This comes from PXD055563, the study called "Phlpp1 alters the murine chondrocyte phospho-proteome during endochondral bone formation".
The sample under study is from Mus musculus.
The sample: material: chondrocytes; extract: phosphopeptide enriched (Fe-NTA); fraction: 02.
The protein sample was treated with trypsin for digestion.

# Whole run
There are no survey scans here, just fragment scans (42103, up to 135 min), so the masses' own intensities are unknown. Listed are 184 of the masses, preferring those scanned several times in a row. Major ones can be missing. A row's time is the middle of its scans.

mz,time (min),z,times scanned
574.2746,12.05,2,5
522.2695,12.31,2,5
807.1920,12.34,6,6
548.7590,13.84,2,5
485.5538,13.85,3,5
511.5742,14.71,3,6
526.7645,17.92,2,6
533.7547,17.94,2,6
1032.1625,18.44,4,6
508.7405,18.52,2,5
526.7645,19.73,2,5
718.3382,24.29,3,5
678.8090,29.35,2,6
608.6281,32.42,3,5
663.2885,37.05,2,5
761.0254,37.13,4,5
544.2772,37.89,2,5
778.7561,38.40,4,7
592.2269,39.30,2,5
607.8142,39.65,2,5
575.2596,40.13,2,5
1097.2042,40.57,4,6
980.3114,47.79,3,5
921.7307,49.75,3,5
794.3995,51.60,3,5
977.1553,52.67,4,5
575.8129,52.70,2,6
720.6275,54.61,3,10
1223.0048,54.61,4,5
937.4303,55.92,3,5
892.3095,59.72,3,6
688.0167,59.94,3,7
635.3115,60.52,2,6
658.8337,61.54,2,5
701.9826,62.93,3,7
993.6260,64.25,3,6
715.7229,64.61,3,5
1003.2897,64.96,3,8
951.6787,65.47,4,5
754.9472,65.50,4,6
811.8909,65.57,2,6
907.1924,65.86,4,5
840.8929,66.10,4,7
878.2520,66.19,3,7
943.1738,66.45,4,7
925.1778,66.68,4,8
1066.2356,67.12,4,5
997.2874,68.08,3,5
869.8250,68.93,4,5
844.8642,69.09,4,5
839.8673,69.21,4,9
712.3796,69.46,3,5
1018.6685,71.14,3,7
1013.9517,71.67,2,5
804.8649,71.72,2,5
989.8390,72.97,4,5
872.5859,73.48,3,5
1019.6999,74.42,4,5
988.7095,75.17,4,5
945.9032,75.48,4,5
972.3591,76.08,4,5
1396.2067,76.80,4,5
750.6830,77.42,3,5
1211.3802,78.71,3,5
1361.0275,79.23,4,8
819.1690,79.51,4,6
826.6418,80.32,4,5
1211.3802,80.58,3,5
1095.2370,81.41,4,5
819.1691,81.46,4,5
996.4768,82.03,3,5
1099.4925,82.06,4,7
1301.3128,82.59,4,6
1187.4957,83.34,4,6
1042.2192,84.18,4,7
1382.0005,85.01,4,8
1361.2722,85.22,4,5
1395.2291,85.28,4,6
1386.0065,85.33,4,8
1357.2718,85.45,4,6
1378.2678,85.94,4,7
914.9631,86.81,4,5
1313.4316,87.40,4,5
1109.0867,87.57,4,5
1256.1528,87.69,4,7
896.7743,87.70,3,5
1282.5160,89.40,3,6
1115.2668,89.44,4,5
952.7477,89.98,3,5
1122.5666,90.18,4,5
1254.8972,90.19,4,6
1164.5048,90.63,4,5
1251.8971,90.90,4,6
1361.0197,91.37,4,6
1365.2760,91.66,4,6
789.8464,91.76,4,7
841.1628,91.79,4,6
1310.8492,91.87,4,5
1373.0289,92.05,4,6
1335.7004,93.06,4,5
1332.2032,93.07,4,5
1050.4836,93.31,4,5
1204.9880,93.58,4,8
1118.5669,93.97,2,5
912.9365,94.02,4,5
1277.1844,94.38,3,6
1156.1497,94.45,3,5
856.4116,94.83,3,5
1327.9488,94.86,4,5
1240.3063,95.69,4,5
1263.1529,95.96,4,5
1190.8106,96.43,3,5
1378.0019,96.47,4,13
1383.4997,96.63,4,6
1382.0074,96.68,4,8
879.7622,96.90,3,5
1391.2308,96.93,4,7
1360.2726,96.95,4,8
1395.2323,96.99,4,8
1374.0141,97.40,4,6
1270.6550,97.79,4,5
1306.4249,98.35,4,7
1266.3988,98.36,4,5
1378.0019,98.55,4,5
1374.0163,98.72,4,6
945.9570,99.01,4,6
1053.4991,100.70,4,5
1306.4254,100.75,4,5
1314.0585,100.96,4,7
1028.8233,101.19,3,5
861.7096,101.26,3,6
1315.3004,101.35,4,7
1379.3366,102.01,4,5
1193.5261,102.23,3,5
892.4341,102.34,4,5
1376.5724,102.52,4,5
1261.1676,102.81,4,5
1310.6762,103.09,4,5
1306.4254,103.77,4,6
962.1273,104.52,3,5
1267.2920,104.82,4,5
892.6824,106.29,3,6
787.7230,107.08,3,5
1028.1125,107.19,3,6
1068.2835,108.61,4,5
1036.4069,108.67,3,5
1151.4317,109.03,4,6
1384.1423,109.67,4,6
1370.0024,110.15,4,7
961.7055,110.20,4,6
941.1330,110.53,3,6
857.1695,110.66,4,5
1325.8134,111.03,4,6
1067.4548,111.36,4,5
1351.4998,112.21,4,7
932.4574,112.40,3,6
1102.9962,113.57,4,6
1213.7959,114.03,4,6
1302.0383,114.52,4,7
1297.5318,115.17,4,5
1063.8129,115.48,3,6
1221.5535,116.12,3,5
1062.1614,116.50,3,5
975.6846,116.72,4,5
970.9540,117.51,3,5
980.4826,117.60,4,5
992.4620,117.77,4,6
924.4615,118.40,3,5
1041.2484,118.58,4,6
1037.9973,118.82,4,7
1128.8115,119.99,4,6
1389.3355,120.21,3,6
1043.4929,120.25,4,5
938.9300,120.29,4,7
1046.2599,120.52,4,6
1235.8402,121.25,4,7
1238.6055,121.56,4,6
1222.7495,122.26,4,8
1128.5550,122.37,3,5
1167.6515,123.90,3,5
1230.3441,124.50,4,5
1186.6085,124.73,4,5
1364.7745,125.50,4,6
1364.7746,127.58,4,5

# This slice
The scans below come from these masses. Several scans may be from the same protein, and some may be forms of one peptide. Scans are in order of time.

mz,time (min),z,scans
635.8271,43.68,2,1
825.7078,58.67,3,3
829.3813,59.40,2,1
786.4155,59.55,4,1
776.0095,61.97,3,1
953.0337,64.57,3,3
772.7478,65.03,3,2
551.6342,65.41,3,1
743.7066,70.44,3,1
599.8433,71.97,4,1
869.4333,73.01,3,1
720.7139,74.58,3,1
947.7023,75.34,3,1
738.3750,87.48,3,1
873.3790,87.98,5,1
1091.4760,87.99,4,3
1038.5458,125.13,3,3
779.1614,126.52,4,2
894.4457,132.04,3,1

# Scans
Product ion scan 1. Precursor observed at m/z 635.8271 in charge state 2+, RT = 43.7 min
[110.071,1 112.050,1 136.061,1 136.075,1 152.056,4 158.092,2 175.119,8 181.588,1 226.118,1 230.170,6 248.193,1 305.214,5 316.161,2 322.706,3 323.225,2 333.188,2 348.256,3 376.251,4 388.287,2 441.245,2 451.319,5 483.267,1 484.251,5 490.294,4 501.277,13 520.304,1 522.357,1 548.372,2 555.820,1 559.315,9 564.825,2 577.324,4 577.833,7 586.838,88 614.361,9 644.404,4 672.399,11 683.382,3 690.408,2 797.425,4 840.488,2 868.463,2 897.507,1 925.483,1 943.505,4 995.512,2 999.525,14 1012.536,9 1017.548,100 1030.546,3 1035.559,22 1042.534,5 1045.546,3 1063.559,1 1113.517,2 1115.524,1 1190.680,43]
Fragment ions:
m/z 175.12: y1 +R
m/z 333.19: y3 +GT
m/z 501.28: y5 +PA
m/z 614.36: y6 +L
m/z 376.25: b1 +[TMTpro]-A
m/z 490.29: b2 +N
m/z 158.09: y1-NH3
m/z 316.16: y3-NH3
m/z 483.27: y5-H2O
m/z 484.25: y5-NH3
m/z 683.38: y7-H3PO4
m/z 797.43: y8-H3PO4
m/z 559.32: b3-H3PO4
m/z 672.40: b4-H3PO4
m/z 840.49: b6-H3PO4
m/z 897.51: b7-H3PO4
m/z 348.26: a1
m/z 586.84: prec-H3PO4++
m/z 226.12: internal PAG
m/z 305.21: intact tag
Peptide matches: {"[TMTpro]-ANS[Phospho]LPAGTR": "99%"}

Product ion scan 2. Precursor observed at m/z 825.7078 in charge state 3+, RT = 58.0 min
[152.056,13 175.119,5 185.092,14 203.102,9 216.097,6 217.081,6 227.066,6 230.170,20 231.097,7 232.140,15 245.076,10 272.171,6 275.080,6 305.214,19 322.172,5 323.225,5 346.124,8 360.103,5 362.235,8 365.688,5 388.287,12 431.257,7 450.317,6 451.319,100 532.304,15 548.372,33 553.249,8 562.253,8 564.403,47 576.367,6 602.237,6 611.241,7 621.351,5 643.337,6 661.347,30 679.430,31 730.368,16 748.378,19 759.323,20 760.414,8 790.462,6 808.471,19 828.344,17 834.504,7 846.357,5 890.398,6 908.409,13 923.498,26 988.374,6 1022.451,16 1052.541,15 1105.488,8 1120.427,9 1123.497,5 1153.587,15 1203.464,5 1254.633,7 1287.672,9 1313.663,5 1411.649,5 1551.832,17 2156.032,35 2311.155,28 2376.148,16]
Fragment ions:
m/z 451.32: y1 +K[TMTpro]
m/z 564.40: y2 +L
m/z 679.43: y3 +D
m/z 808.47: y4 +E
m/z 923.50: y5 +D
m/z 1052.54: y6 +E
m/z 1153.59: y7 +T
m/z 1254.63: y8 +T
m/z 362.24: b1 +[TMTpro]-G
m/z 759.32: b4 +S[Phospho]TE
m/z 846.36: b5 +S
m/z 1120.43: b7 +C[Carbamidomethyl]N
m/z 790.46: y4-H2O
m/z 431.26: b2-H3PO4
m/z 532.30: b3-H3PO4
m/z 661.35: b4-H3PO4
m/z 748.38: b5-H3PO4
m/z 828.34: b5-H2O
m/z 908.41: b6-H3PO4
m/z 988.37: b6-H2O
m/z 1022.45: b7-H3PO4
m/z 1123.50: b8-H3PO4
m/z 1203.46: b8-H2O
m/z 185.09: internal TT-H2O
m/z 203.10: internal TT
m/z 216.10: internal NT
m/z 217.08: internal ES
m/z 227.07: internal ED-H2O
m/z 231.10: internal TE
m/z 245.08: internal ED
m/z 275.08: internal C[Carbamidomethyl]N
m/z 346.12: internal TED
m/z 360.10: internal DED
m/z 305.21: intact tag
Peptide matches: {"[TMTpro]-GS[Phospho]TESC[Carbamidomethyl]NTTTEDEDLK[TMTpro]": "85%", "[TMTpro]-GST[Phospho]ESC[Carbamidomethyl]NTTTEDEDLK[TMTpro]": "10%"}

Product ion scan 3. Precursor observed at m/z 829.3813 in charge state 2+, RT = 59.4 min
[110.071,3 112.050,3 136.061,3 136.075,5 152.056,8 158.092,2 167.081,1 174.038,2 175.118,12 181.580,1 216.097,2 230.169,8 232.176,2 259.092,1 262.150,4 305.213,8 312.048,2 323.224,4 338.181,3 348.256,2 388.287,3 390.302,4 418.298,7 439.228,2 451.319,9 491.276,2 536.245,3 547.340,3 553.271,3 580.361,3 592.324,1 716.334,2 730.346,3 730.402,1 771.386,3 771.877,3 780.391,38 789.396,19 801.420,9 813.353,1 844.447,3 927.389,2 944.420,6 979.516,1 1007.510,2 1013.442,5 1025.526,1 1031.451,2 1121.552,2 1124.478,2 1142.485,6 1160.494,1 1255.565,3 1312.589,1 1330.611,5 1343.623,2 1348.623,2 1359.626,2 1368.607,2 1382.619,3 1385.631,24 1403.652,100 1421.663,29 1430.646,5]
Fragment ions:
m/z 175.12: y1 +R
m/z 338.18: y2 +Y
m/z 439.23: y3 +T
m/z 553.27: y4 +N
m/z 716.33: y5 +Y
m/z 944.42: y7 +NN
m/z 418.30: b1 +[TMTpro]-L
m/z 547.34: b2 +E
m/z 158.09: y1-NH3
m/z 536.25: y4-NH3
m/z 813.35: y6-NH3
m/z 927.39: y7-NH3
m/z 1013.44: y8-H3PO4
m/z 1142.49: y9-H3PO4
m/z 730.40: b4-H3PO4
m/z 844.45: b5-H3PO4
m/z 1007.51: b6-H3PO4
m/z 1121.55: b7-H3PO4
m/z 390.30: a1
m/z 780.39: prec-H3PO4++
m/z 136.08: imm(Y)
m/z 305.21: intact tag
Peptide matches: {"[TMTpro]-LES[Phospho]NNYNTYR": "99%"}

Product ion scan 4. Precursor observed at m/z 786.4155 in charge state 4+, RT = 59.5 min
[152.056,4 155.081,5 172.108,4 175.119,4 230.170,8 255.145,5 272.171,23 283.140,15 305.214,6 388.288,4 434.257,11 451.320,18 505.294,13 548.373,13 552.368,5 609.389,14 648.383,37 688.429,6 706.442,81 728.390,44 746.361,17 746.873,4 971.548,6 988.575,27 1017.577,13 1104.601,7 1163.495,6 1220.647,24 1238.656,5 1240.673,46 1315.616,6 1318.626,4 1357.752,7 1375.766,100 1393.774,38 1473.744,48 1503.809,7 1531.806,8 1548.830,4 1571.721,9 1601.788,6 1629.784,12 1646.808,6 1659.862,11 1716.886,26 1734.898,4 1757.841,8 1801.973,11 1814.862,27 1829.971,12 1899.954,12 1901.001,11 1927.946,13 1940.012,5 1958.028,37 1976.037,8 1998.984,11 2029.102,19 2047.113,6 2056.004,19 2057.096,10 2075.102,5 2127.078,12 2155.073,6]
Fragment ions:
m/z 451.32: y1 +K[TMTpro]
m/z 552.37: y2 +T
m/z 609.39: y3 +G
m/z 706.44: y4 +P
m/z 988.58: y7 +PGQ
m/z 1017.58: b8
m/z 1629.78: b14
m/z 1757.84: b15 +Q
m/z 1814.86: b16 +G
m/z 1927.95: b17 +L
m/z 1998.98: b18 +A
m/z 2056.00: b19 +G
m/z 2155.07: b20 +V
m/z 688.43: y4-H2O
m/z 971.55: y7-NH3
m/z 1240.67: b11-H3PO4
m/z 1531.81: b14-H3PO4
m/z 1659.86: b15-H3PO4
m/z 1716.89: b16-H3PO4
m/z 1829.97: b17-H3PO4
m/z 1901.00: b18-H3PO4
m/z 1958.03: b19-H3PO4
m/z 2057.10: b20-H3PO4
m/z 1601.79: a14
m/z 1899.95: a17
m/z 2127.08: a20
m/z 155.08: internal PG
m/z 283.14: internal PGQ
m/z 305.21: intact tag
Peptide matches: {"[TMTpro]-GSAGQVGRPGS[Phospho]PGHQGLAGVPGQPGTK[TMTpro]": "98%"}

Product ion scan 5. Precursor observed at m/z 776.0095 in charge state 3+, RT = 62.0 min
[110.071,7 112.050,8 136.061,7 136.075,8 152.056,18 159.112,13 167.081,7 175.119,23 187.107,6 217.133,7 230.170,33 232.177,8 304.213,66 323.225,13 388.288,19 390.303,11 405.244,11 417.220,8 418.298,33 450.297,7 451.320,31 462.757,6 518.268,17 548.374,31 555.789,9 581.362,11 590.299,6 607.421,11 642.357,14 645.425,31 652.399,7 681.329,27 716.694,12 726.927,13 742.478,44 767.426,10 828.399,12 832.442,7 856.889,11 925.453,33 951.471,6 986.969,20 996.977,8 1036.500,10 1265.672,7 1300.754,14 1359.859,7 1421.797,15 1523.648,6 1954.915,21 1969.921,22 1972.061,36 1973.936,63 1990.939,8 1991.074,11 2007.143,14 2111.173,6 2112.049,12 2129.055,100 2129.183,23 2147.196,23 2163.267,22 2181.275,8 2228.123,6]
Fragment ions:
m/z 175.12: y1 +R
m/z 607.42: y2 +K[TMTpro]
m/z 304.21: y2++
m/z 405.24: y4++ +SD
m/z 462.76: y5++ +D
m/z 555.79: y7++ +GE
m/z 418.30: b1 +[TMTpro]-L
m/z 581.36: b2 +Y
m/z 652.40: b3 +A
m/z 767.43: b4 +D
m/z 518.27: y6-H2O++
m/z 590.30: y8-H3PO4++
m/z 951.47: b6-H3PO4
m/z 390.30: a1
m/z 136.08: imm(Y)
Peptide matches: {"[TMTpro]-LYADS[Phospho]DS[Phospho]GEDSDK[TMTpro]R": "99%"}

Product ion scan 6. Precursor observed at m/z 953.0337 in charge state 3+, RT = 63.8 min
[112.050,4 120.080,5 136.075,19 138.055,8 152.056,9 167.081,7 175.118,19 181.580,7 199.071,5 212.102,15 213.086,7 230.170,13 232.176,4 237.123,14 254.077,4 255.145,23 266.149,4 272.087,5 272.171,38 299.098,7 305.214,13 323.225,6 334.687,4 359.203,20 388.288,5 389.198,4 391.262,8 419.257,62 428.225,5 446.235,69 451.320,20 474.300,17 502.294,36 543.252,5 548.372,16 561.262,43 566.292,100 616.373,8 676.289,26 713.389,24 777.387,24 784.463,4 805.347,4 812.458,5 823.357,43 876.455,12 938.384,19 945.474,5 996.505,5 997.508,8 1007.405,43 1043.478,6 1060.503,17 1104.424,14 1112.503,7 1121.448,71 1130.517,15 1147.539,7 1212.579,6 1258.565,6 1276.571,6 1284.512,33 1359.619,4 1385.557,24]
Fragment ions:
m/z 175.12: y1 +R
m/z 272.17: y2 +P
m/z 359.20: y3 +S
m/z 446.24: y4 +S
m/z 561.26: y5 +D
m/z 676.29: y6 +D
m/z 823.36: y7 +F
m/z 938.38: y8 +D
m/z 419.26: b1 +[TMTpro]-N
m/z 566.29: b2 +M[Oxidation]
m/z 777.39: b4 +PN
m/z 876.46: b5 +V
m/z 255.15: y2-NH3
m/z 428.23: y4-H2O
m/z 543.25: y5-H2O
m/z 805.35: y7-H2O
m/z 1007.41: y9-H3PO4
m/z 1121.45: y10-H3PO4
m/z 1284.51: y11-H3PO4
m/z 1385.56: y12-H3PO4
m/z 502.29: b2-CH4SO
m/z 713.39: b4-CH4SO
m/z 812.46: b5-CH4SO
m/z 945.47: b6-H3PO4
m/z 1060.50: b7-H3PO4
m/z 1147.54: b8-H3PO4
m/z 1276.57: b9-H3PO4
m/z 391.26: a1
m/z 212.10: internal PN
m/z 120.08: imm(F)
m/z 136.08: imm(Y)
m/z 305.21: intact tag
Peptide matches: {"[TMTpro]-NM[Oxidation]PNVS[Phospho]DSETYNS[Phospho]DFDDSSPR": "85%", "[TMTpro]-NM[Oxidation]PNVSDS[Phospho]ETYNS[Phospho]DFDDSSPR": "10%"}

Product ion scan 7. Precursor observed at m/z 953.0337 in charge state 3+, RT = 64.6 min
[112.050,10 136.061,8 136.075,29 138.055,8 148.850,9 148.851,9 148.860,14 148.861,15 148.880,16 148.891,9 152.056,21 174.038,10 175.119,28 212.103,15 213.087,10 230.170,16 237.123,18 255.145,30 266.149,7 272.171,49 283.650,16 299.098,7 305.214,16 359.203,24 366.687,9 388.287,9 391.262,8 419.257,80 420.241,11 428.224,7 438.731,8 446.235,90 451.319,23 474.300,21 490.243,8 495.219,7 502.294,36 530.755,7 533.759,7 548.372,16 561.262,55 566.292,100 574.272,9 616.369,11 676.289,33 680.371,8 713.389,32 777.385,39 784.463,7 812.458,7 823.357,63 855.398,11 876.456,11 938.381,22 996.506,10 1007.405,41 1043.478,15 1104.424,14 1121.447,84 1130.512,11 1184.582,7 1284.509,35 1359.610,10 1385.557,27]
Same precursor as scan 6. The peaks in common include scan 6's y1, y2, y3, y4, y5, y6, y7 and y8.
Fragment ions:
m/z 175.12: y1 +R
m/z 272.17: y2 +P
m/z 359.20: y3 +S
m/z 446.24: y4 +S
m/z 561.26: y5 +D
m/z 676.29: y6 +D
m/z 823.36: y7 +F
m/z 938.38: y8 +D
m/z 419.26: b1 +[TMTpro]-N
m/z 566.29: b2 +M[Oxidation]
m/z 777.39: b4 +PN
m/z 876.46: b5 +V
m/z 255.15: y2-NH3
m/z 428.22: y4-H2O
m/z 1007.41: y9-H3PO4
m/z 1121.45: y10-H3PO4
m/z 1284.51: y11-H3PO4
m/z 1385.56: y12-H3PO4
m/z 502.29: b2-CH4SO
m/z 713.39: b4-CH4SO
m/z 812.46: b5-CH4SO
m/z 391.26: a1
m/z 212.10: internal PN
m/z 136.08: imm(Y)
m/z 305.21: intact tag
Peptide matches: {"[TMTpro]-NM[Oxidation]PNVS[Phospho]DSETYNS[Phospho]DFDDSSPR": "95%", "[TMTpro]-NM[Oxidation]PNVSDS[Phospho]ETYNS[Phospho]DFDDSSPR": "5%"}

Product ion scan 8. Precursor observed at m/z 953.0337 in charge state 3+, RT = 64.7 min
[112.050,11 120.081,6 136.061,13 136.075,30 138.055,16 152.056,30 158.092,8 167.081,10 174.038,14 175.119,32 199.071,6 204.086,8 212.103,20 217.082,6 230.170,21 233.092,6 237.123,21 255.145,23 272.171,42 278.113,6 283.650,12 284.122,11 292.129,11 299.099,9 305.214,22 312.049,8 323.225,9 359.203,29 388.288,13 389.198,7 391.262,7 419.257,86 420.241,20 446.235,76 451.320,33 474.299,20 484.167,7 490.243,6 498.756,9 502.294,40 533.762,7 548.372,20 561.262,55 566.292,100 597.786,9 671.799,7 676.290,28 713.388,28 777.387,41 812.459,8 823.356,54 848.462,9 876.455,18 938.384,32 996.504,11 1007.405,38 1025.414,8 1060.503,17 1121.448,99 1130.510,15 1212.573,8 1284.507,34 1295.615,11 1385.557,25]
The same precursor as scan 6. Recurring here: scan 6's y1, y2, y3, y4, y5, y6, y7 and y8.
Fragment ions:
m/z 175.12: y1 +R
m/z 272.17: y2 +P
m/z 359.20: y3 +S
m/z 446.24: y4 +S
m/z 561.26: y5 +D
m/z 676.29: y6 +D
m/z 823.36: y7 +F
m/z 938.38: y8 +D
m/z 419.26: b1 +[TMTpro]-N
m/z 566.29: b2 +M[Oxidation]
m/z 777.39: b4 +PN
m/z 876.46: b5 +V
m/z 158.09: y1-NH3
m/z 255.15: y2-NH3
m/z 1007.41: y9-H3PO4
m/z 1121.45: y10-H3PO4
m/z 1284.51: y11-H3PO4
m/z 1385.56: y12-H3PO4
m/z 502.29: b2-CH4SO
m/z 713.39: b4-CH4SO
m/z 812.46: b5-CH4SO
m/z 1060.50: b7-H3PO4
m/z 391.26: a1
m/z 848.46: a5
m/z 199.07: internal SE-H2O
m/z 212.10: internal PN
m/z 217.08: internal SE
m/z 278.11: internal YN
m/z 120.08: imm(F)
m/z 136.08: imm(Y)
m/z 305.21: intact tag
Peptide matches: {"[TMTpro]-NM[Oxidation]PNVS[Phospho]DSETYNS[Phospho]DFDDSSPR": "85%", "[TMTpro]-NM[Oxidation]PNVSDS[Phospho]ETYNS[Phospho]DFDDSSPR": "15%"}

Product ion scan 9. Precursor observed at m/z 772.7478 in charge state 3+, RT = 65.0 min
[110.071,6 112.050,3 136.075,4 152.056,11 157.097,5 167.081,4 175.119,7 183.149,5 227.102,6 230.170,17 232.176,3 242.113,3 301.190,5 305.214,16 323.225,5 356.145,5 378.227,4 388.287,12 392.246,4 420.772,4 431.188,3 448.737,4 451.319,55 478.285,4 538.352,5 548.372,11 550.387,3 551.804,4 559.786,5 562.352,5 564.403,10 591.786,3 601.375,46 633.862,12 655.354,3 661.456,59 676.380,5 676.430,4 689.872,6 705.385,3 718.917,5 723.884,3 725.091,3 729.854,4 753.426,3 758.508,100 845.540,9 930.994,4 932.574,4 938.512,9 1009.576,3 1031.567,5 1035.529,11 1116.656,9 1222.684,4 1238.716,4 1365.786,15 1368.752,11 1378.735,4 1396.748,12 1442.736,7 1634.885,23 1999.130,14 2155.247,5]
Fragment ions:
m/z 451.32: y1 +K[TMTpro]
m/z 564.40: y2 +I
m/z 661.46: y3 +P
m/z 758.51: y4 +P
m/z 845.54: y5 +S
m/z 932.57: y6 +S
m/z 1116.66: y8 +PS
m/z 601.38: b3-H3PO4
m/z 301.19: b3-H3PO4++
m/z 378.23: b5-H3PO4++
m/z 1035.53: b7-H2O
m/z 478.29: b7-H3PO4++
m/z 551.80: b8-H3PO4++
m/z 591.79: b8-H2O++
m/z 305.21: intact tag
Peptide matches: {"[TMTpro]-RAS[Phospho]PGLSM[Oxidation]PSSSPPIK[TMTpro]": "99%"}

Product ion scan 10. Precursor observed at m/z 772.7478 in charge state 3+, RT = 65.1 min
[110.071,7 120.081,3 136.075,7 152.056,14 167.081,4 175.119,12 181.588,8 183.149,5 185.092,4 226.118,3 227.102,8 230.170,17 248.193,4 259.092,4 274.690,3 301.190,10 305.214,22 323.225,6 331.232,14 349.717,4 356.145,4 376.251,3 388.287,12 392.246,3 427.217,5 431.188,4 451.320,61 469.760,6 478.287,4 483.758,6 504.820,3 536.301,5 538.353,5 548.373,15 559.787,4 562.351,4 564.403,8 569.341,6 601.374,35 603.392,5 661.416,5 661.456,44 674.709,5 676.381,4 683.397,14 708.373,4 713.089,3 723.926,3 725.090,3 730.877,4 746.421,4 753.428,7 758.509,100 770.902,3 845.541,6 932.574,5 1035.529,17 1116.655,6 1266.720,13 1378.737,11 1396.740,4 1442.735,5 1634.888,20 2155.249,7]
The same precursor as scan 9 and at about the same time. Shared peaks include that scan's y1, y2, y3, y4, y5, y6 and y8.
Fragment ions:
m/z 451.32: y1 +K[TMTpro]
m/z 564.40: y2 +I
m/z 661.46: y3 +P
m/z 331.23: y3++
m/z 758.51: y4 +P
m/z 845.54: y5 +S
m/z 932.57: y6 +S
m/z 1116.66: y8 +PS
m/z 427.22: b5++
m/z 483.76: b6++ +L
m/z 601.37: b3-H3PO4
m/z 301.19: b3-H3PO4++
m/z 349.72: b4-H3PO4++
m/z 1035.53: b7-H2O
m/z 478.29: b7-H3PO4++
m/z 730.88: b12-H3PO4++
m/z 167.08: internal PS-H2O
m/z 185.09: internal PS
m/z 305.21: intact tag
Peptide matches: {"[TMTpro]-RAS[Phospho]PGLSM[Oxidation]PSSSPPIK[TMTpro]": "99%"}

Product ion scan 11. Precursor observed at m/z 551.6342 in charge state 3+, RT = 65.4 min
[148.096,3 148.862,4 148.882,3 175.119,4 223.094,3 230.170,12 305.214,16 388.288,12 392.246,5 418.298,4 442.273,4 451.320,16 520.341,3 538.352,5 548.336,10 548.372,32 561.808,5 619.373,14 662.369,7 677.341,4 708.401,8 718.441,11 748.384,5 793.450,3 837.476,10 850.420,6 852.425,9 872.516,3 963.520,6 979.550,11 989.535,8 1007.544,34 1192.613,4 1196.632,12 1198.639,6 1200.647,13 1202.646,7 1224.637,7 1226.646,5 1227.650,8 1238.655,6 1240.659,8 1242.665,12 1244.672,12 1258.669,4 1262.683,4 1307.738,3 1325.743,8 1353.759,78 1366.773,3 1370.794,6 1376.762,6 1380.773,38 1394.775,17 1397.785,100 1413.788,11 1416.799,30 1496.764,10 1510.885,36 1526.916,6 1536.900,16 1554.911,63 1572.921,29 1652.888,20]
Fragment ions:
m/z 175.12: y1 +R
m/z 392.25: b1 +[TMTpro]-S
m/z 619.37: b3 +LN
m/z 718.44: b4 +V
m/z 1652.89: prec
m/z 305.21: intact tag
Peptide matches: {"[TMTpro]-SLNVSSSVNQASR": "90%"}

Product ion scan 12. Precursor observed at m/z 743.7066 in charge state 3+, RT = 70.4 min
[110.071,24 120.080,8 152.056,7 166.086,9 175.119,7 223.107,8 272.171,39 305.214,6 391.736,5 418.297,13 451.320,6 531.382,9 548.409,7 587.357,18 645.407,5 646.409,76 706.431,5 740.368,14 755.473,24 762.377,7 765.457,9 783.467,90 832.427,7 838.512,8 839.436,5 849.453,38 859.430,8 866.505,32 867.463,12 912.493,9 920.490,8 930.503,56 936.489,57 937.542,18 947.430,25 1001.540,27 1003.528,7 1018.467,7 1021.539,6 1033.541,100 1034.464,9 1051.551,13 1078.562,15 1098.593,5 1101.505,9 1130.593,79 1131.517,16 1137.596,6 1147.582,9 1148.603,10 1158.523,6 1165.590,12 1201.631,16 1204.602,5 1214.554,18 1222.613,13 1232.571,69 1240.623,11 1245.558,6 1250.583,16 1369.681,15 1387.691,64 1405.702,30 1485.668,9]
Fragment ions:
m/z 175.12: y1 +R
m/z 272.17: y2 +P
m/z 1034.46: y9
m/z 1131.52: y10 +P
m/z 418.30: b1 +[TMTpro]-L
m/z 531.38: b2 +L
m/z 646.41: b3 +D
m/z 783.47: b4 +H
m/z 930.50: b5 +M[Oxidation]
m/z 1001.54: b6 +A
m/z 1098.59: b7 +P
m/z 740.37: y7-H3PO4
m/z 839.44: y8-H3PO4
m/z 936.49: y9-H3PO4
m/z 1033.54: y10-H3PO4
m/z 1130.59: y11-H3PO4
m/z 1201.63: y12-H3PO4
m/z 765.46: b4-H2O
m/z 866.51: b5-CH4SO
m/z 912.49: b5-H2O
m/z 937.54: b6-CH4SO
m/z 755.47: a4
m/z 110.07: imm(H)
m/z 305.21: intact tag
Peptide matches: {"[TMTpro]-LLDHM[Oxidation]APPPVAEQAS[Phospho]PR": "99%"}

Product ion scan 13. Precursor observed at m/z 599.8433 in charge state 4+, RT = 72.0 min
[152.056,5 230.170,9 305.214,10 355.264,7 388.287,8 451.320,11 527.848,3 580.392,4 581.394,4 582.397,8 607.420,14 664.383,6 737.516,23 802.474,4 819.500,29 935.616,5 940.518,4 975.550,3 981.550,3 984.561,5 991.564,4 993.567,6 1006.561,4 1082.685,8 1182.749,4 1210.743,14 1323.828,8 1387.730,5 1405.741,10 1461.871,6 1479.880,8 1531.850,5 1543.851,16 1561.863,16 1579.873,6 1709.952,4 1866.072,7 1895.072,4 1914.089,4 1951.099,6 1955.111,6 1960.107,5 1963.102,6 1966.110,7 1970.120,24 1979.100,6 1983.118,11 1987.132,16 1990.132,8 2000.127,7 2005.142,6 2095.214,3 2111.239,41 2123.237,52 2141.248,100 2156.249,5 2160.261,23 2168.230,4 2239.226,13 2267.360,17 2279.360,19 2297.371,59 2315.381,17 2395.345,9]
Fragment ions:
m/z 451.32: y1 +K[TMTpro]
m/z 607.42: y2 +R
m/z 819.50: y4 +PD
m/z 737.52: b1 +[TMTpro]-K[TMTpro]
m/z 935.62: b3 +PT
m/z 1082.69: b4 +F
m/z 1210.74: b5 +Q
m/z 1323.83: b6 +L
m/z 802.47: y4-NH3
m/z 975.55: y6-H3PO4
m/z 1561.86: y11-H3PO4
m/z 1479.88: b8-H3PO4
m/z 1182.75: a5
m/z 305.21: intact tag
Peptide matches: {"[TMTpro]-K[TMTpro]PTFQLSS[Phospho]PDRK[TMTpro]": "75%", "[TMTpro]-K[TMTpro]PTFQLS[Phospho]SPDRK[TMTpro]": "20%"}

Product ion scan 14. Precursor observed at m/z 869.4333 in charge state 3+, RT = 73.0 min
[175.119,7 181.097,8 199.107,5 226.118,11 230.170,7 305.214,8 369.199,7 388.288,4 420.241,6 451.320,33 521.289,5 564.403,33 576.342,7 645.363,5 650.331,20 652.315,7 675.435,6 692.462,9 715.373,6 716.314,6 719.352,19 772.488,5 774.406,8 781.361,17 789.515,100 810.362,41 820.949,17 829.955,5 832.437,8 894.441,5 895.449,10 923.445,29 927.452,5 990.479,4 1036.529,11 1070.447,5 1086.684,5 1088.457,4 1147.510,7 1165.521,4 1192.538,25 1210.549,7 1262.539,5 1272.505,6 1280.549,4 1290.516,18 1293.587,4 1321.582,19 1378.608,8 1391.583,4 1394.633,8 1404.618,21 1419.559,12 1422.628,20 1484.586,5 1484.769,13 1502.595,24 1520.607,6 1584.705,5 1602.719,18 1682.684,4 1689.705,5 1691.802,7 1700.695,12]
Fragment ions:
m/z 451.32: y1 +K[TMTpro]
m/z 564.40: y2 +L
m/z 692.46: y3 +Q
m/z 789.52: y4 +P
m/z 1086.68: y7 +PTV
m/z 576.34: b2 +[TMTpro]-RD
m/z 1088.46: b6
m/z 1290.52: b8 +SD
m/z 1419.56: b9 +E
m/z 1520.61: b10 +T
m/z 675.44: y3-NH3
m/z 772.49: y4-NH3
m/z 645.36: b3-H3PO4
m/z 774.41: b4-H3PO4
m/z 990.48: b6-H3PO4
m/z 1070.45: b6-H2O
m/z 1192.54: b8-H3PO4
m/z 1272.51: b8-H2O
m/z 1321.58: b9-H3PO4
m/z 1422.63: b10-H3PO4
m/z 1502.60: b10-H2O
m/z 1700.70: b12-H2O
m/z 181.10: internal TP-H2O
m/z 199.11: internal TP
m/z 226.12: internal PQ
m/z 305.21: intact tag
Peptide matches: {"[TMTpro]-RDS[Phospho]ESESDETPTVPQLK[TMTpro]": "85%", "[TMTpro]-RDSES[Phospho]ESDETPTVPQLK[TMTpro]": "15%"}

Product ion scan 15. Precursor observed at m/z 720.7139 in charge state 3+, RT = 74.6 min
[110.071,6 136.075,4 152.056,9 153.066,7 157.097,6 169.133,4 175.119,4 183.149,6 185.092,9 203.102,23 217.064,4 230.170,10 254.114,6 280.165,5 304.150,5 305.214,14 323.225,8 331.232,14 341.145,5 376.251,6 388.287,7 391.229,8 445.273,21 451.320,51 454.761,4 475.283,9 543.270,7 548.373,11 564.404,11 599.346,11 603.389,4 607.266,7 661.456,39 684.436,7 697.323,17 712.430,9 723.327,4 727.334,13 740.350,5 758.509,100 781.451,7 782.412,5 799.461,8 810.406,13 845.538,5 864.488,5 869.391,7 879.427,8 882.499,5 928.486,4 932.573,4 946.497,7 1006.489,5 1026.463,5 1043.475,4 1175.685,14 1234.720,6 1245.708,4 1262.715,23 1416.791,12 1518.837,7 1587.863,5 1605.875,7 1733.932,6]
Compared with scan 9, this peptide measures about 156.10 Da lighter. Shared peaks include that scan's y1, y2, y3, y4, y5 and y6.
Fragment ions:
m/z 451.32: y1 +K[TMTpro]
m/z 564.40: y2 +I
m/z 661.46: y3 +P
m/z 331.23: y3++
m/z 758.51: y4 +P
m/z 845.54: y5 +S
m/z 932.57: y6 +S
m/z 376.25: b1 +[TMTpro]-A
m/z 697.32: b4 +S[Phospho]PG
m/z 810.41: b5 +L
m/z 445.27: b2-H3PO4
m/z 599.35: b4-H3PO4
m/z 712.43: b5-H3PO4
m/z 799.46: b6-H3PO4
m/z 879.43: b6-H2O
m/z 946.50: b7-H3PO4
m/z 1026.46: b7-H2O
m/z 782.41: a5
m/z 157.10: internal PS-CO
m/z 185.09: internal PS
m/z 305.21: intact tag
Peptide matches: {"[TMTpro]-AS[Phospho]PGLSM[Oxidation]PSSSPPIK[TMTpro]": "99%"}

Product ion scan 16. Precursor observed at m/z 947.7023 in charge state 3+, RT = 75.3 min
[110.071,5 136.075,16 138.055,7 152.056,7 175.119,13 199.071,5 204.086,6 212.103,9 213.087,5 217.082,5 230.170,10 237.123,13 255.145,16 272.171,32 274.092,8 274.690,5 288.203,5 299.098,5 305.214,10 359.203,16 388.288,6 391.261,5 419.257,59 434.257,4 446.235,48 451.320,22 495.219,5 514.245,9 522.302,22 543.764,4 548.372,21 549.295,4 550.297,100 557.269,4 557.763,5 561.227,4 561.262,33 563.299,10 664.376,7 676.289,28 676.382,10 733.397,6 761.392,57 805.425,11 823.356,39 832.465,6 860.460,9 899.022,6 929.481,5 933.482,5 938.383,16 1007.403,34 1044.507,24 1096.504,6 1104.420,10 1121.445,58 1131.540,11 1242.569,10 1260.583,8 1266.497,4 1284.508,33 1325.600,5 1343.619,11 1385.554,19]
Against scan 6, this peptide measures about 15.99 Da lighter. Shared peaks include that scan's y1, y2, y3, y4, y5, y6, y7 and y8. Moved by the same mass: that scan's b2 to 550.30, b4 to 761.39, b5 to 860.46.
Fragment ions:
m/z 175.12: y1 +R
m/z 272.17: y2 +P
m/z 359.20: y3 +S
m/z 446.24: y4 +S
m/z 561.26: y5 +D
m/z 676.29: y6 +D
m/z 823.36: y7 +F
m/z 938.38: y8 +D
m/z 419.26: b1 +[TMTpro]-N
m/z 550.30: b2 +M
m/z 761.39: b4 +PN
m/z 860.46: b5 +V
m/z 255.15: y2-NH3
m/z 1007.40: y9-H3PO4
m/z 1121.45: y10-H3PO4
m/z 561.23: y10-H3PO4++
m/z 1284.51: y11-H3PO4
m/z 1385.55: y12-H3PO4
m/z 929.48: b6-H3PO4
m/z 1044.51: b7-H3PO4
m/z 1131.54: b8-H3PO4
m/z 1260.58: b9-H3PO4
m/z 391.26: a1
m/z 522.30: a2
m/z 733.40: a4
m/z 832.47: a5
m/z 199.07: internal SE-H2O
m/z 212.10: internal PN
m/z 217.08: internal SE
m/z 136.08: imm(Y)
m/z 305.21: intact tag
Peptide matches: {"[TMTpro]-NMPNVS[Phospho]DSETYNS[Phospho]DFDDSSPR": "85%", "[TMTpro]-NMPNVSDS[Phospho]ETYNS[Phospho]DFDDSSPR": "10%"}

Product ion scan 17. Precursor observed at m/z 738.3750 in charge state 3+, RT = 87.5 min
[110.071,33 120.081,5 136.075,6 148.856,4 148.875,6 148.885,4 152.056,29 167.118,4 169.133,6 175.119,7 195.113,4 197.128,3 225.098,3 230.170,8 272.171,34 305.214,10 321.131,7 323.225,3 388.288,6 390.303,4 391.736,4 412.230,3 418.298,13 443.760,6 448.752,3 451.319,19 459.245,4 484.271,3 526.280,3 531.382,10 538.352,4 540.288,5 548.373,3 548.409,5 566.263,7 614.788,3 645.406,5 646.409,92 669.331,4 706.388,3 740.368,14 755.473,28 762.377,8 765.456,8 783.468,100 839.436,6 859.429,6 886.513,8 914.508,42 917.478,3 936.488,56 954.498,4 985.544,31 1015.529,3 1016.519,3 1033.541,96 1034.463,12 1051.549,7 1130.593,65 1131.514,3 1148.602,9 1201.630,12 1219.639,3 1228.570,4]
Compared with scan 12, this peptide measures about 15.99 Da lighter. The peaks in common include scan 12's b1, b2, b3, b4, y1, y2, y9 and y10. Shifted by that mass: scan 12's b5 to 914.51, b6 to 985.54.
Fragment ions:
m/z 175.12: y1 +R
m/z 272.17: y2 +P
m/z 1034.46: y9
m/z 1131.51: y10 +P
m/z 566.26: y10++
m/z 1228.57: y11 +P
m/z 614.79: y11++
m/z 418.30: b1 +[TMTpro]-L
m/z 531.38: b2 +L
m/z 646.41: b3 +D
m/z 783.47: b4 +H
m/z 914.51: b5 +M
m/z 985.54: b6 +A
m/z 412.23: y4-H3PO4
m/z 540.29: y5-H3PO4
m/z 669.33: y6-H3PO4
m/z 740.37: y7-H3PO4
m/z 839.44: y8-H3PO4
m/z 936.49: y9-H3PO4
m/z 1033.54: y10-H3PO4
m/z 1130.59: y11-H3PO4
m/z 1201.63: y12-H3PO4
m/z 765.46: b4-H2O
m/z 448.75: b5-H2O++
m/z 484.27: b6-H2O++
m/z 390.30: a1
m/z 755.47: a4
m/z 886.51: a5
m/z 167.12: internal PP-CO
m/z 169.13: internal PV-CO
m/z 195.11: internal PP
m/z 197.13: internal PV
m/z 110.07: imm(H)
m/z 305.21: intact tag
Peptide matches: {"[TMTpro]-LLDHMAPPPVAEQAS[Phospho]PR": "99%"}

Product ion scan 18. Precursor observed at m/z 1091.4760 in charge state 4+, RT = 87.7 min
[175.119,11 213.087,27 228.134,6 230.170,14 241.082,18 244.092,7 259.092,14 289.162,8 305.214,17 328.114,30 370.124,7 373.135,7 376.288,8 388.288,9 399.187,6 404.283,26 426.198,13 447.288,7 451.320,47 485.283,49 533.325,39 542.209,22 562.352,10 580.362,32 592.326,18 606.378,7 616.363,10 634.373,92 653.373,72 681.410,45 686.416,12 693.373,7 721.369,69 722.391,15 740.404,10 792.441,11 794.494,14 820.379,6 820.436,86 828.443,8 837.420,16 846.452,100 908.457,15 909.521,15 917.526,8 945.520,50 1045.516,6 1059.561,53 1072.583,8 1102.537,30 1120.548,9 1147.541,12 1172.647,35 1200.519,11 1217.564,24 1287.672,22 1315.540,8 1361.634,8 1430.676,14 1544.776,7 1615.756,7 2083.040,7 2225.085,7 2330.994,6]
Fragment ions:
m/z 451.32: y1 +K[TMTpro]
m/z 580.36: y2 +E
m/z 681.41: y3 +T
m/z 794.49: y4 +L
m/z 909.52: y5 +D
m/z 1072.58: y6 +Y
m/z 592.33: b3 +[TMTpro]-SAE
m/z 721.37: b4 +E
m/z 820.44: b5 +V
m/z 1147.54: b8 +PDD
m/z 1361.63: b10 +VD
m/z 2225.09: b15
m/z 562.35: y2-H2O
m/z 693.37: a4
m/z 792.44: a5
m/z 328.11: internal PDD
m/z 542.21: internal PDDVD
m/z 305.21: intact tag
Peptide matches: {"[TMTpro]-SAEEVPDDVDMEGNK[TMTpro]ES[Phospho]DDS[Phospho]DEEYDLTEK[TMTpro]": "85%", "something else": "15%"}

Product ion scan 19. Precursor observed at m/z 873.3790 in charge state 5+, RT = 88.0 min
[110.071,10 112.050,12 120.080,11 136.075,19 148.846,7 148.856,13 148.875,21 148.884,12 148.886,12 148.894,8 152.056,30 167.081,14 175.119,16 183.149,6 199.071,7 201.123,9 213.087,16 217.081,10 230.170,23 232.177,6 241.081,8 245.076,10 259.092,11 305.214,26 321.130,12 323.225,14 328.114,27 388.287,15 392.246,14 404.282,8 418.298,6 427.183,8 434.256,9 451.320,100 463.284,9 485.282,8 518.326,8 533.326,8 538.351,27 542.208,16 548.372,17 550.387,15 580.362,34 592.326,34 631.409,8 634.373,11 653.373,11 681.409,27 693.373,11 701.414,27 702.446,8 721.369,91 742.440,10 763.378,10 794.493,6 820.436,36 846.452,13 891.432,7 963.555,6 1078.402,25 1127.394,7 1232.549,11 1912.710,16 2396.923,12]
Fragment ions:
m/z 451.32: y1 +K[TMTpro]
m/z 580.36: y2 +E
m/z 681.41: y3 +T
m/z 794.49: y4 +L
m/z 392.25: b1 +[TMTpro]-S
m/z 463.28: b2 +A
m/z 592.33: b3 +E
m/z 721.37: b4 +E
m/z 820.44: b5 +V
m/z 693.37: a4
m/z 328.11: internal PDD
m/z 427.18: internal VPDD
m/z 542.21: internal PDDVD
m/z 136.08: imm(Y)
m/z 305.21: intact tag
Peptide matches: {"[TMTpro]-SAEEVPDDVDMEGNK[TMTpro]ES[Phospho]DDS[Phospho]DEEYDLTEK[TMTpro]": "40%", "[TMTpro]-SAEEVPDDVDMEGNK[TMTpro]ESDDS[Phospho]DEEY[Phospho]DLTEK[TMTpro]": "25%", "[TMTpro]-SAEEVPDDVDMEGNK[TMTpro]ES[Phospho]DDSDEEY[Phospho]DLTEK[TMTpro]": "25%"}

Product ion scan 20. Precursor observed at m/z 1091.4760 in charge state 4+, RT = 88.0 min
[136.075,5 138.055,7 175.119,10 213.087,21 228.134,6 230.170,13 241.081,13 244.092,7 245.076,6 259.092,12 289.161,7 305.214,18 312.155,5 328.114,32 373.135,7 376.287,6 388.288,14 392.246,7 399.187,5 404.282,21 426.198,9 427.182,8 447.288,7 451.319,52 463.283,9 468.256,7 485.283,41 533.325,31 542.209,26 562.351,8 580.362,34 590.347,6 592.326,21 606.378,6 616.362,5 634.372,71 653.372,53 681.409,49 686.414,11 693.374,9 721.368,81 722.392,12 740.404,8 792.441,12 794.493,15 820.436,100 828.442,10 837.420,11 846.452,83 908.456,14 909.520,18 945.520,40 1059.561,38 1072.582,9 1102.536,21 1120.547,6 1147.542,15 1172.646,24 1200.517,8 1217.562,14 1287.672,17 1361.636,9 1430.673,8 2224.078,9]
Same precursor as scan 18 and at about the same time. Recurring here: scan 18's b8, b10, y1, y2, y3, y4, y5 and y6.
Fragment ions:
m/z 451.32: y1 +K[TMTpro]
m/z 580.36: y2 +E
m/z 681.41: y3 +T
m/z 794.49: y4 +L
m/z 909.52: y5 +D
m/z 1072.58: y6 +Y
m/z 392.25: b1 +[TMTpro]-S
m/z 463.28: b2 +A
m/z 592.33: b3 +E
m/z 721.37: b4 +E
m/z 820.44: b5 +V
m/z 1147.54: b8 +PDD
m/z 1361.64: b10 +VD
m/z 562.35: y2-H2O
m/z 693.37: a4
m/z 792.44: a5
m/z 312.16: internal VPD
m/z 328.11: internal PDD
m/z 427.18: internal VPDD
m/z 542.21: internal PDDVD
m/z 136.08: imm(Y)
m/z 305.21: intact tag
Peptide matches: {"[TMTpro]-SAEEVPDDVDMEGNK[TMTpro]ES[Phospho]DDS[Phospho]DEEYDLTEK[TMTpro]": "85%", "something else": "15%"}

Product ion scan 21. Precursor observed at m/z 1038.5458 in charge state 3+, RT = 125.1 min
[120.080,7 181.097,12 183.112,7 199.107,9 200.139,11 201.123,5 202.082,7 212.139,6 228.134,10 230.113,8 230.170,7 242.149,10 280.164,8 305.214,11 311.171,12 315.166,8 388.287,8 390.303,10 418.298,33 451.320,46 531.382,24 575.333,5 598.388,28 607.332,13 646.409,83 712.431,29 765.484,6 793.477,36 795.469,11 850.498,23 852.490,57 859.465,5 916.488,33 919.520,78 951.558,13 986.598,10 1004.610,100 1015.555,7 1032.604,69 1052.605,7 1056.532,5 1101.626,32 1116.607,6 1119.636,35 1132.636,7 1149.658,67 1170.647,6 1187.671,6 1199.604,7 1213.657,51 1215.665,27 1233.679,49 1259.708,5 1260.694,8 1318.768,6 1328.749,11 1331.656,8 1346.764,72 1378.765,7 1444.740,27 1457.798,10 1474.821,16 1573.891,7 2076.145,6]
Fragment ions:
m/z 451.32: y1 +K[TMTpro]
m/z 598.39: y2 +F
m/z 712.43: y3 +N
m/z 859.47: y4 +M[Oxidation]
m/z 916.49: y5 +G
m/z 1015.56: y6 +V
m/z 1116.61: y7 +T
m/z 1213.66: y8 +P
m/z 607.33: y8++
m/z 418.30: b1 +[TMTpro]-L
m/z 531.38: b2 +L
m/z 646.41: b3 +D
m/z 793.48: b4 +F
m/z 850.50: b5 +G
m/z 1331.66: b9
m/z 1444.74: b10 +L
m/z 795.47: y4-CH4SO
m/z 852.49: y5-CH4SO
m/z 951.56: y6-CH4SO
m/z 1052.61: y7-CH4SO
m/z 1149.66: y8-CH4SO
m/z 575.33: y8-CH4SO++
m/z 1378.77: y10-CH4SO
m/z 919.52: b6-H3PO4
m/z 1032.60: b7-H3PO4
m/z 1119.64: b8-H3PO4
m/z 1199.60: b8-H2O
m/z 1233.68: b9-H3PO4
m/z 1346.76: b10-H3PO4
m/z 1474.82: b11-H3PO4
m/z 1573.89: b12-H3PO4
m/z 390.30: a1
m/z 765.48: a4
m/z 181.10: internal PT-H2O
m/z 183.11: internal LS-H2O
m/z 199.11: internal PT
m/z 200.14: internal NL-CO
m/z 201.12: internal LS
m/z 202.08: internal SN
m/z 228.13: internal NL
m/z 230.11: internal TQ
m/z 242.15: internal LQ
m/z 315.17: internal LSN
m/z 120.08: imm(F)
m/z 305.21: intact tag
Peptide matches: {"[TMTpro]-LLDFGS[Phospho]LSNLQVTQPTVGM[Oxidation]NFK[TMTpro]": "98%"}

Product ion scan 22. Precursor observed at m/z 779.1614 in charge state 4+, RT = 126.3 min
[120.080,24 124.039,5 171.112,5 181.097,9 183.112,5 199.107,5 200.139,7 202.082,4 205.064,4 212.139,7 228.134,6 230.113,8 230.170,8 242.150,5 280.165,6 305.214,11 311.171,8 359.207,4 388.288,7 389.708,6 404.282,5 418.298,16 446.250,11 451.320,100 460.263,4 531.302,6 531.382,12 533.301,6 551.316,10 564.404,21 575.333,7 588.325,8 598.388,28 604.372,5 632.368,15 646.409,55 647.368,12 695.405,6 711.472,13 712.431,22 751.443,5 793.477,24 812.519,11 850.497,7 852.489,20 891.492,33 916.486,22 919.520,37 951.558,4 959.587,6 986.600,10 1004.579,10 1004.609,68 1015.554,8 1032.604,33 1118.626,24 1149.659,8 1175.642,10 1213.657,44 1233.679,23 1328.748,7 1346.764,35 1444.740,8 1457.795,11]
Same neutral mass as scan 21, at another charge. Recurring here: that scan's b5, b10, y1, y2, y3, y5, y6 and y8.
Fragment ions:
m/z 451.32: y1 +K[TMTpro]
m/z 598.39: y2 +F
m/z 712.43: y3 +N
m/z 916.49: y5 +GM[Oxidation]
m/z 1015.55: y6 +V
m/z 1213.66: y8 +PT
m/z 418.30: b1 +[TMTpro]-L
m/z 531.38: b2 +L
m/z 646.41: b3 +D
m/z 793.48: b4 +F
m/z 850.50: b5 +G
m/z 1444.74: b10
m/z 695.41: y3-NH3
m/z 852.49: y5-CH4SO
m/z 951.56: y6-CH4SO
m/z 1149.66: y8-CH4SO
m/z 919.52: b6-H3PO4
m/z 1032.60: b7-H3PO4
m/z 1233.68: b9-H3PO4
m/z 1346.76: b10-H3PO4
m/z 171.11: internal PT-CO
m/z 181.10: internal PT-H2O
m/z 199.11: internal PT
m/z 200.14: internal NL-CO
m/z 202.08: internal SN
m/z 205.06: internal GM[Oxidation]
m/z 228.13: internal NL
m/z 230.11: internal TQ
m/z 242.15: internal LQ
m/z 120.08: imm(F)
m/z 305.21: intact tag
Peptide matches: {"[TMTpro]-LLDFGS[Phospho]LSNLQVTQPTVGM[Oxidation]NFK[TMTpro]": "95%"}

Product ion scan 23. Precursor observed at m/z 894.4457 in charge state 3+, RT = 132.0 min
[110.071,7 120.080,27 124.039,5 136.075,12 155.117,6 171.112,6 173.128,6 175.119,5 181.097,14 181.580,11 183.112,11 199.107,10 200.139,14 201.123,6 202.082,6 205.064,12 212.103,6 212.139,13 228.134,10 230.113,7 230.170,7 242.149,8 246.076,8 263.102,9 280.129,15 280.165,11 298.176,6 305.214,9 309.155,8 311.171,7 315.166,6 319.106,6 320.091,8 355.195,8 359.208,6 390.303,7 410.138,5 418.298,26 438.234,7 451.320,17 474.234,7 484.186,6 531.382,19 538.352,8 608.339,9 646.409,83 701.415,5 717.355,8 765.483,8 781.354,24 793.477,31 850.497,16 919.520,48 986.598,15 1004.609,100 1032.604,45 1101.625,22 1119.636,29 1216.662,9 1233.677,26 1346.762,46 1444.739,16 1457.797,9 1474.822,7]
Compared with scan 21, this peptide measures about 432.30 Da lighter. The peaks in common include that scan's b1, b2, b3, b4, b5 and b10. Moved by the same mass: that scan's y3 to 280.13 (y2 here), y5 to 484.19 (y4 here), y8 to 781.35 (y7 here).
Fragment ions:
m/z 280.13: y2 +NF
m/z 484.19: y4 +GM[Oxidation]
m/z 781.35: y7 +PTV
m/z 418.30: b1 +[TMTpro]-L
m/z 531.38: b2 +L
m/z 646.41: b3 +D
m/z 793.48: b4 +F
m/z 850.50: b5 +G
m/z 1444.74: b10
m/z 263.10: y2-NH3
m/z 410.14: y3-NH3
m/z 717.36: y7-CH4SO
m/z 919.52: b6-H3PO4
m/z 1032.60: b7-H3PO4
m/z 1119.64: b8-H3PO4
m/z 1233.68: b9-H3PO4
m/z 1346.76: b10-H3PO4
m/z 1474.82: b11-H3PO4
m/z 390.30: a1
m/z 765.48: a4
m/z 171.11: internal PT-CO
m/z 173.13: internal LS-CO
m/z 181.10: internal PT-H2O
m/z 183.11: internal LS-H2O
m/z 199.11: internal PT
m/z 200.14: internal NL-CO
m/z 201.12: internal LS
m/z 202.08: internal SN
m/z 205.06: internal GM[Oxidation]
m/z 212.10: internal TQ-H2O
m/z 228.13: internal NL
m/z 230.11: internal TQ
m/z 242.15: internal LQ
m/z 280.17: internal PTV-H2O
m/z 298.18: internal PTV
m/z 315.17: internal LSN
m/z 319.11: internal GM[Oxidation]N
m/z 355.20: internal PTVG
m/z 120.08: imm(F)
m/z 305.21: intact tag
Peptide matches: {"[TMTpro]-LLDFGS[Phospho]LSNLQVTQPTVGM[Oxidation]NF": "90%", "[TMTpro]-LLDFGSLS[Phospho]NLQVTQPTVGM[Oxidation]NF": "10%"}

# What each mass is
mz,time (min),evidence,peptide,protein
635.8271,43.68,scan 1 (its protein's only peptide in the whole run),[TMTpro]-ANS[Phospho]LPAGTR,Prag1 (rests on one peptide)
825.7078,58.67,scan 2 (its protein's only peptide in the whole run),[TMTpro]-GS[Phospho]TESC[Carbamidomethyl]NTTTEDEDLK[TMTpro] (site uncertain),Camk2g (rests on one peptide)
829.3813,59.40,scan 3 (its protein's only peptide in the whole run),[TMTpro]-LES[Phospho]NNYNTYR,Fgf2 (rests on one peptide)
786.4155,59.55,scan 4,[TMTpro]-GSAGQVGRPGS[Phospho]PGHQGLAGVPGQPGTK[TMTpro],Col9a2
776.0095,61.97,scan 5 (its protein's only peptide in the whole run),[TMTpro]-LYADS[Phospho]DS[Phospho]GEDSDK[TMTpro]R,Kif1c (rests on one peptide)
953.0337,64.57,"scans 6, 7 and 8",[TMTpro]-NM[Oxidation]PNVS[Phospho]DSETYNS[Phospho]DFDDSSPR (site uncertain),Dnttip2
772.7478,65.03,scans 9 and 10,[TMTpro]-RAS[Phospho]PGLSM[Oxidation]PSSSPPIK[TMTpro],Klf3
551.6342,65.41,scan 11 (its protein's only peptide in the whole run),[TMTpro]-SLNVSSSVNQASR,Herc2 (rests on one peptide)
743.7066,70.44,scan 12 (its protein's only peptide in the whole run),[TMTpro]-LLDHM[Oxidation]APPPVAEQAS[Phospho]PR,Spry4 (rests on one peptide)
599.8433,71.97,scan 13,[TMTpro]-K[TMTpro]PTFQLSS[Phospho]PDRK[TMTpro] (site uncertain),Dnttip2
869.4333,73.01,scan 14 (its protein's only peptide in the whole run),[TMTpro]-RDS[Phospho]ESESDETPTVPQLK[TMTpro] (site uncertain),Dkc1 (rests on one peptide)
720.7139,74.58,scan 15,[TMTpro]-AS[Phospho]PGLSM[Oxidation]PSSSPPIK[TMTpro],Klf3
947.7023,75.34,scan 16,[TMTpro]-NMPNVS[Phospho]DSETYNS[Phospho]DFDDSSPR (site uncertain),Dnttip2
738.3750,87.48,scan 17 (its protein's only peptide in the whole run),[TMTpro]-LLDHMAPPPVAEQAS[Phospho]PR,Spry4 (rests on one peptide)
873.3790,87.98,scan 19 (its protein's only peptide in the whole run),[TMTpro]-SAEEVPDDVDMEGNK[TMTpro]ES[Phospho]DDS[Phospho]DEEYDLTEK[TMTpro] (site uncertain),Wdr75 (rests on one peptide)
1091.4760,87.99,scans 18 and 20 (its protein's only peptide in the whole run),[TMTpro]-SAEEVPDDVDMEGNK[TMTpro]ES[Phospho]DDS[Phospho]DEEYDLTEK[TMTpro],Wdr75 (rests on one peptide)
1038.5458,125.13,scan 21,[TMTpro]-LLDFGS[Phospho]LSNLQVTQPTVGM[Oxidation]NFK[TMTpro],Rps17
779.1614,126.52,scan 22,[TMTpro]-LLDFGS[Phospho]LSNLQVTQPTVGM[Oxidation]NFK[TMTpro],Rps17
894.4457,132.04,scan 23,[TMTpro]-LLDFGS[Phospho]LSNLQVTQPTVGM[Oxidation]NF (site uncertain),Rps17

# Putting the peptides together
- Scans 6, 7, 8, 13 and 16: 2 peptides of Deoxynucleotidyltransferase terminal-interacting protein 2 (Dnttip2, Q8R2M2). These scans cover residues 243-263 and 346-357 of its 758 residues.
- Scans 9, 10 and 15: 2 peptides of Krueppel-like factor 3 (Klf3, Q60980). These scans cover residues 89-104 of its 344 residues.
- Scans 21, 22 and 23: 2 peptides of Small ribosomal subunit protein eS17 (Rps17, P63276). These scans cover residues 108-129 of its 135 residues.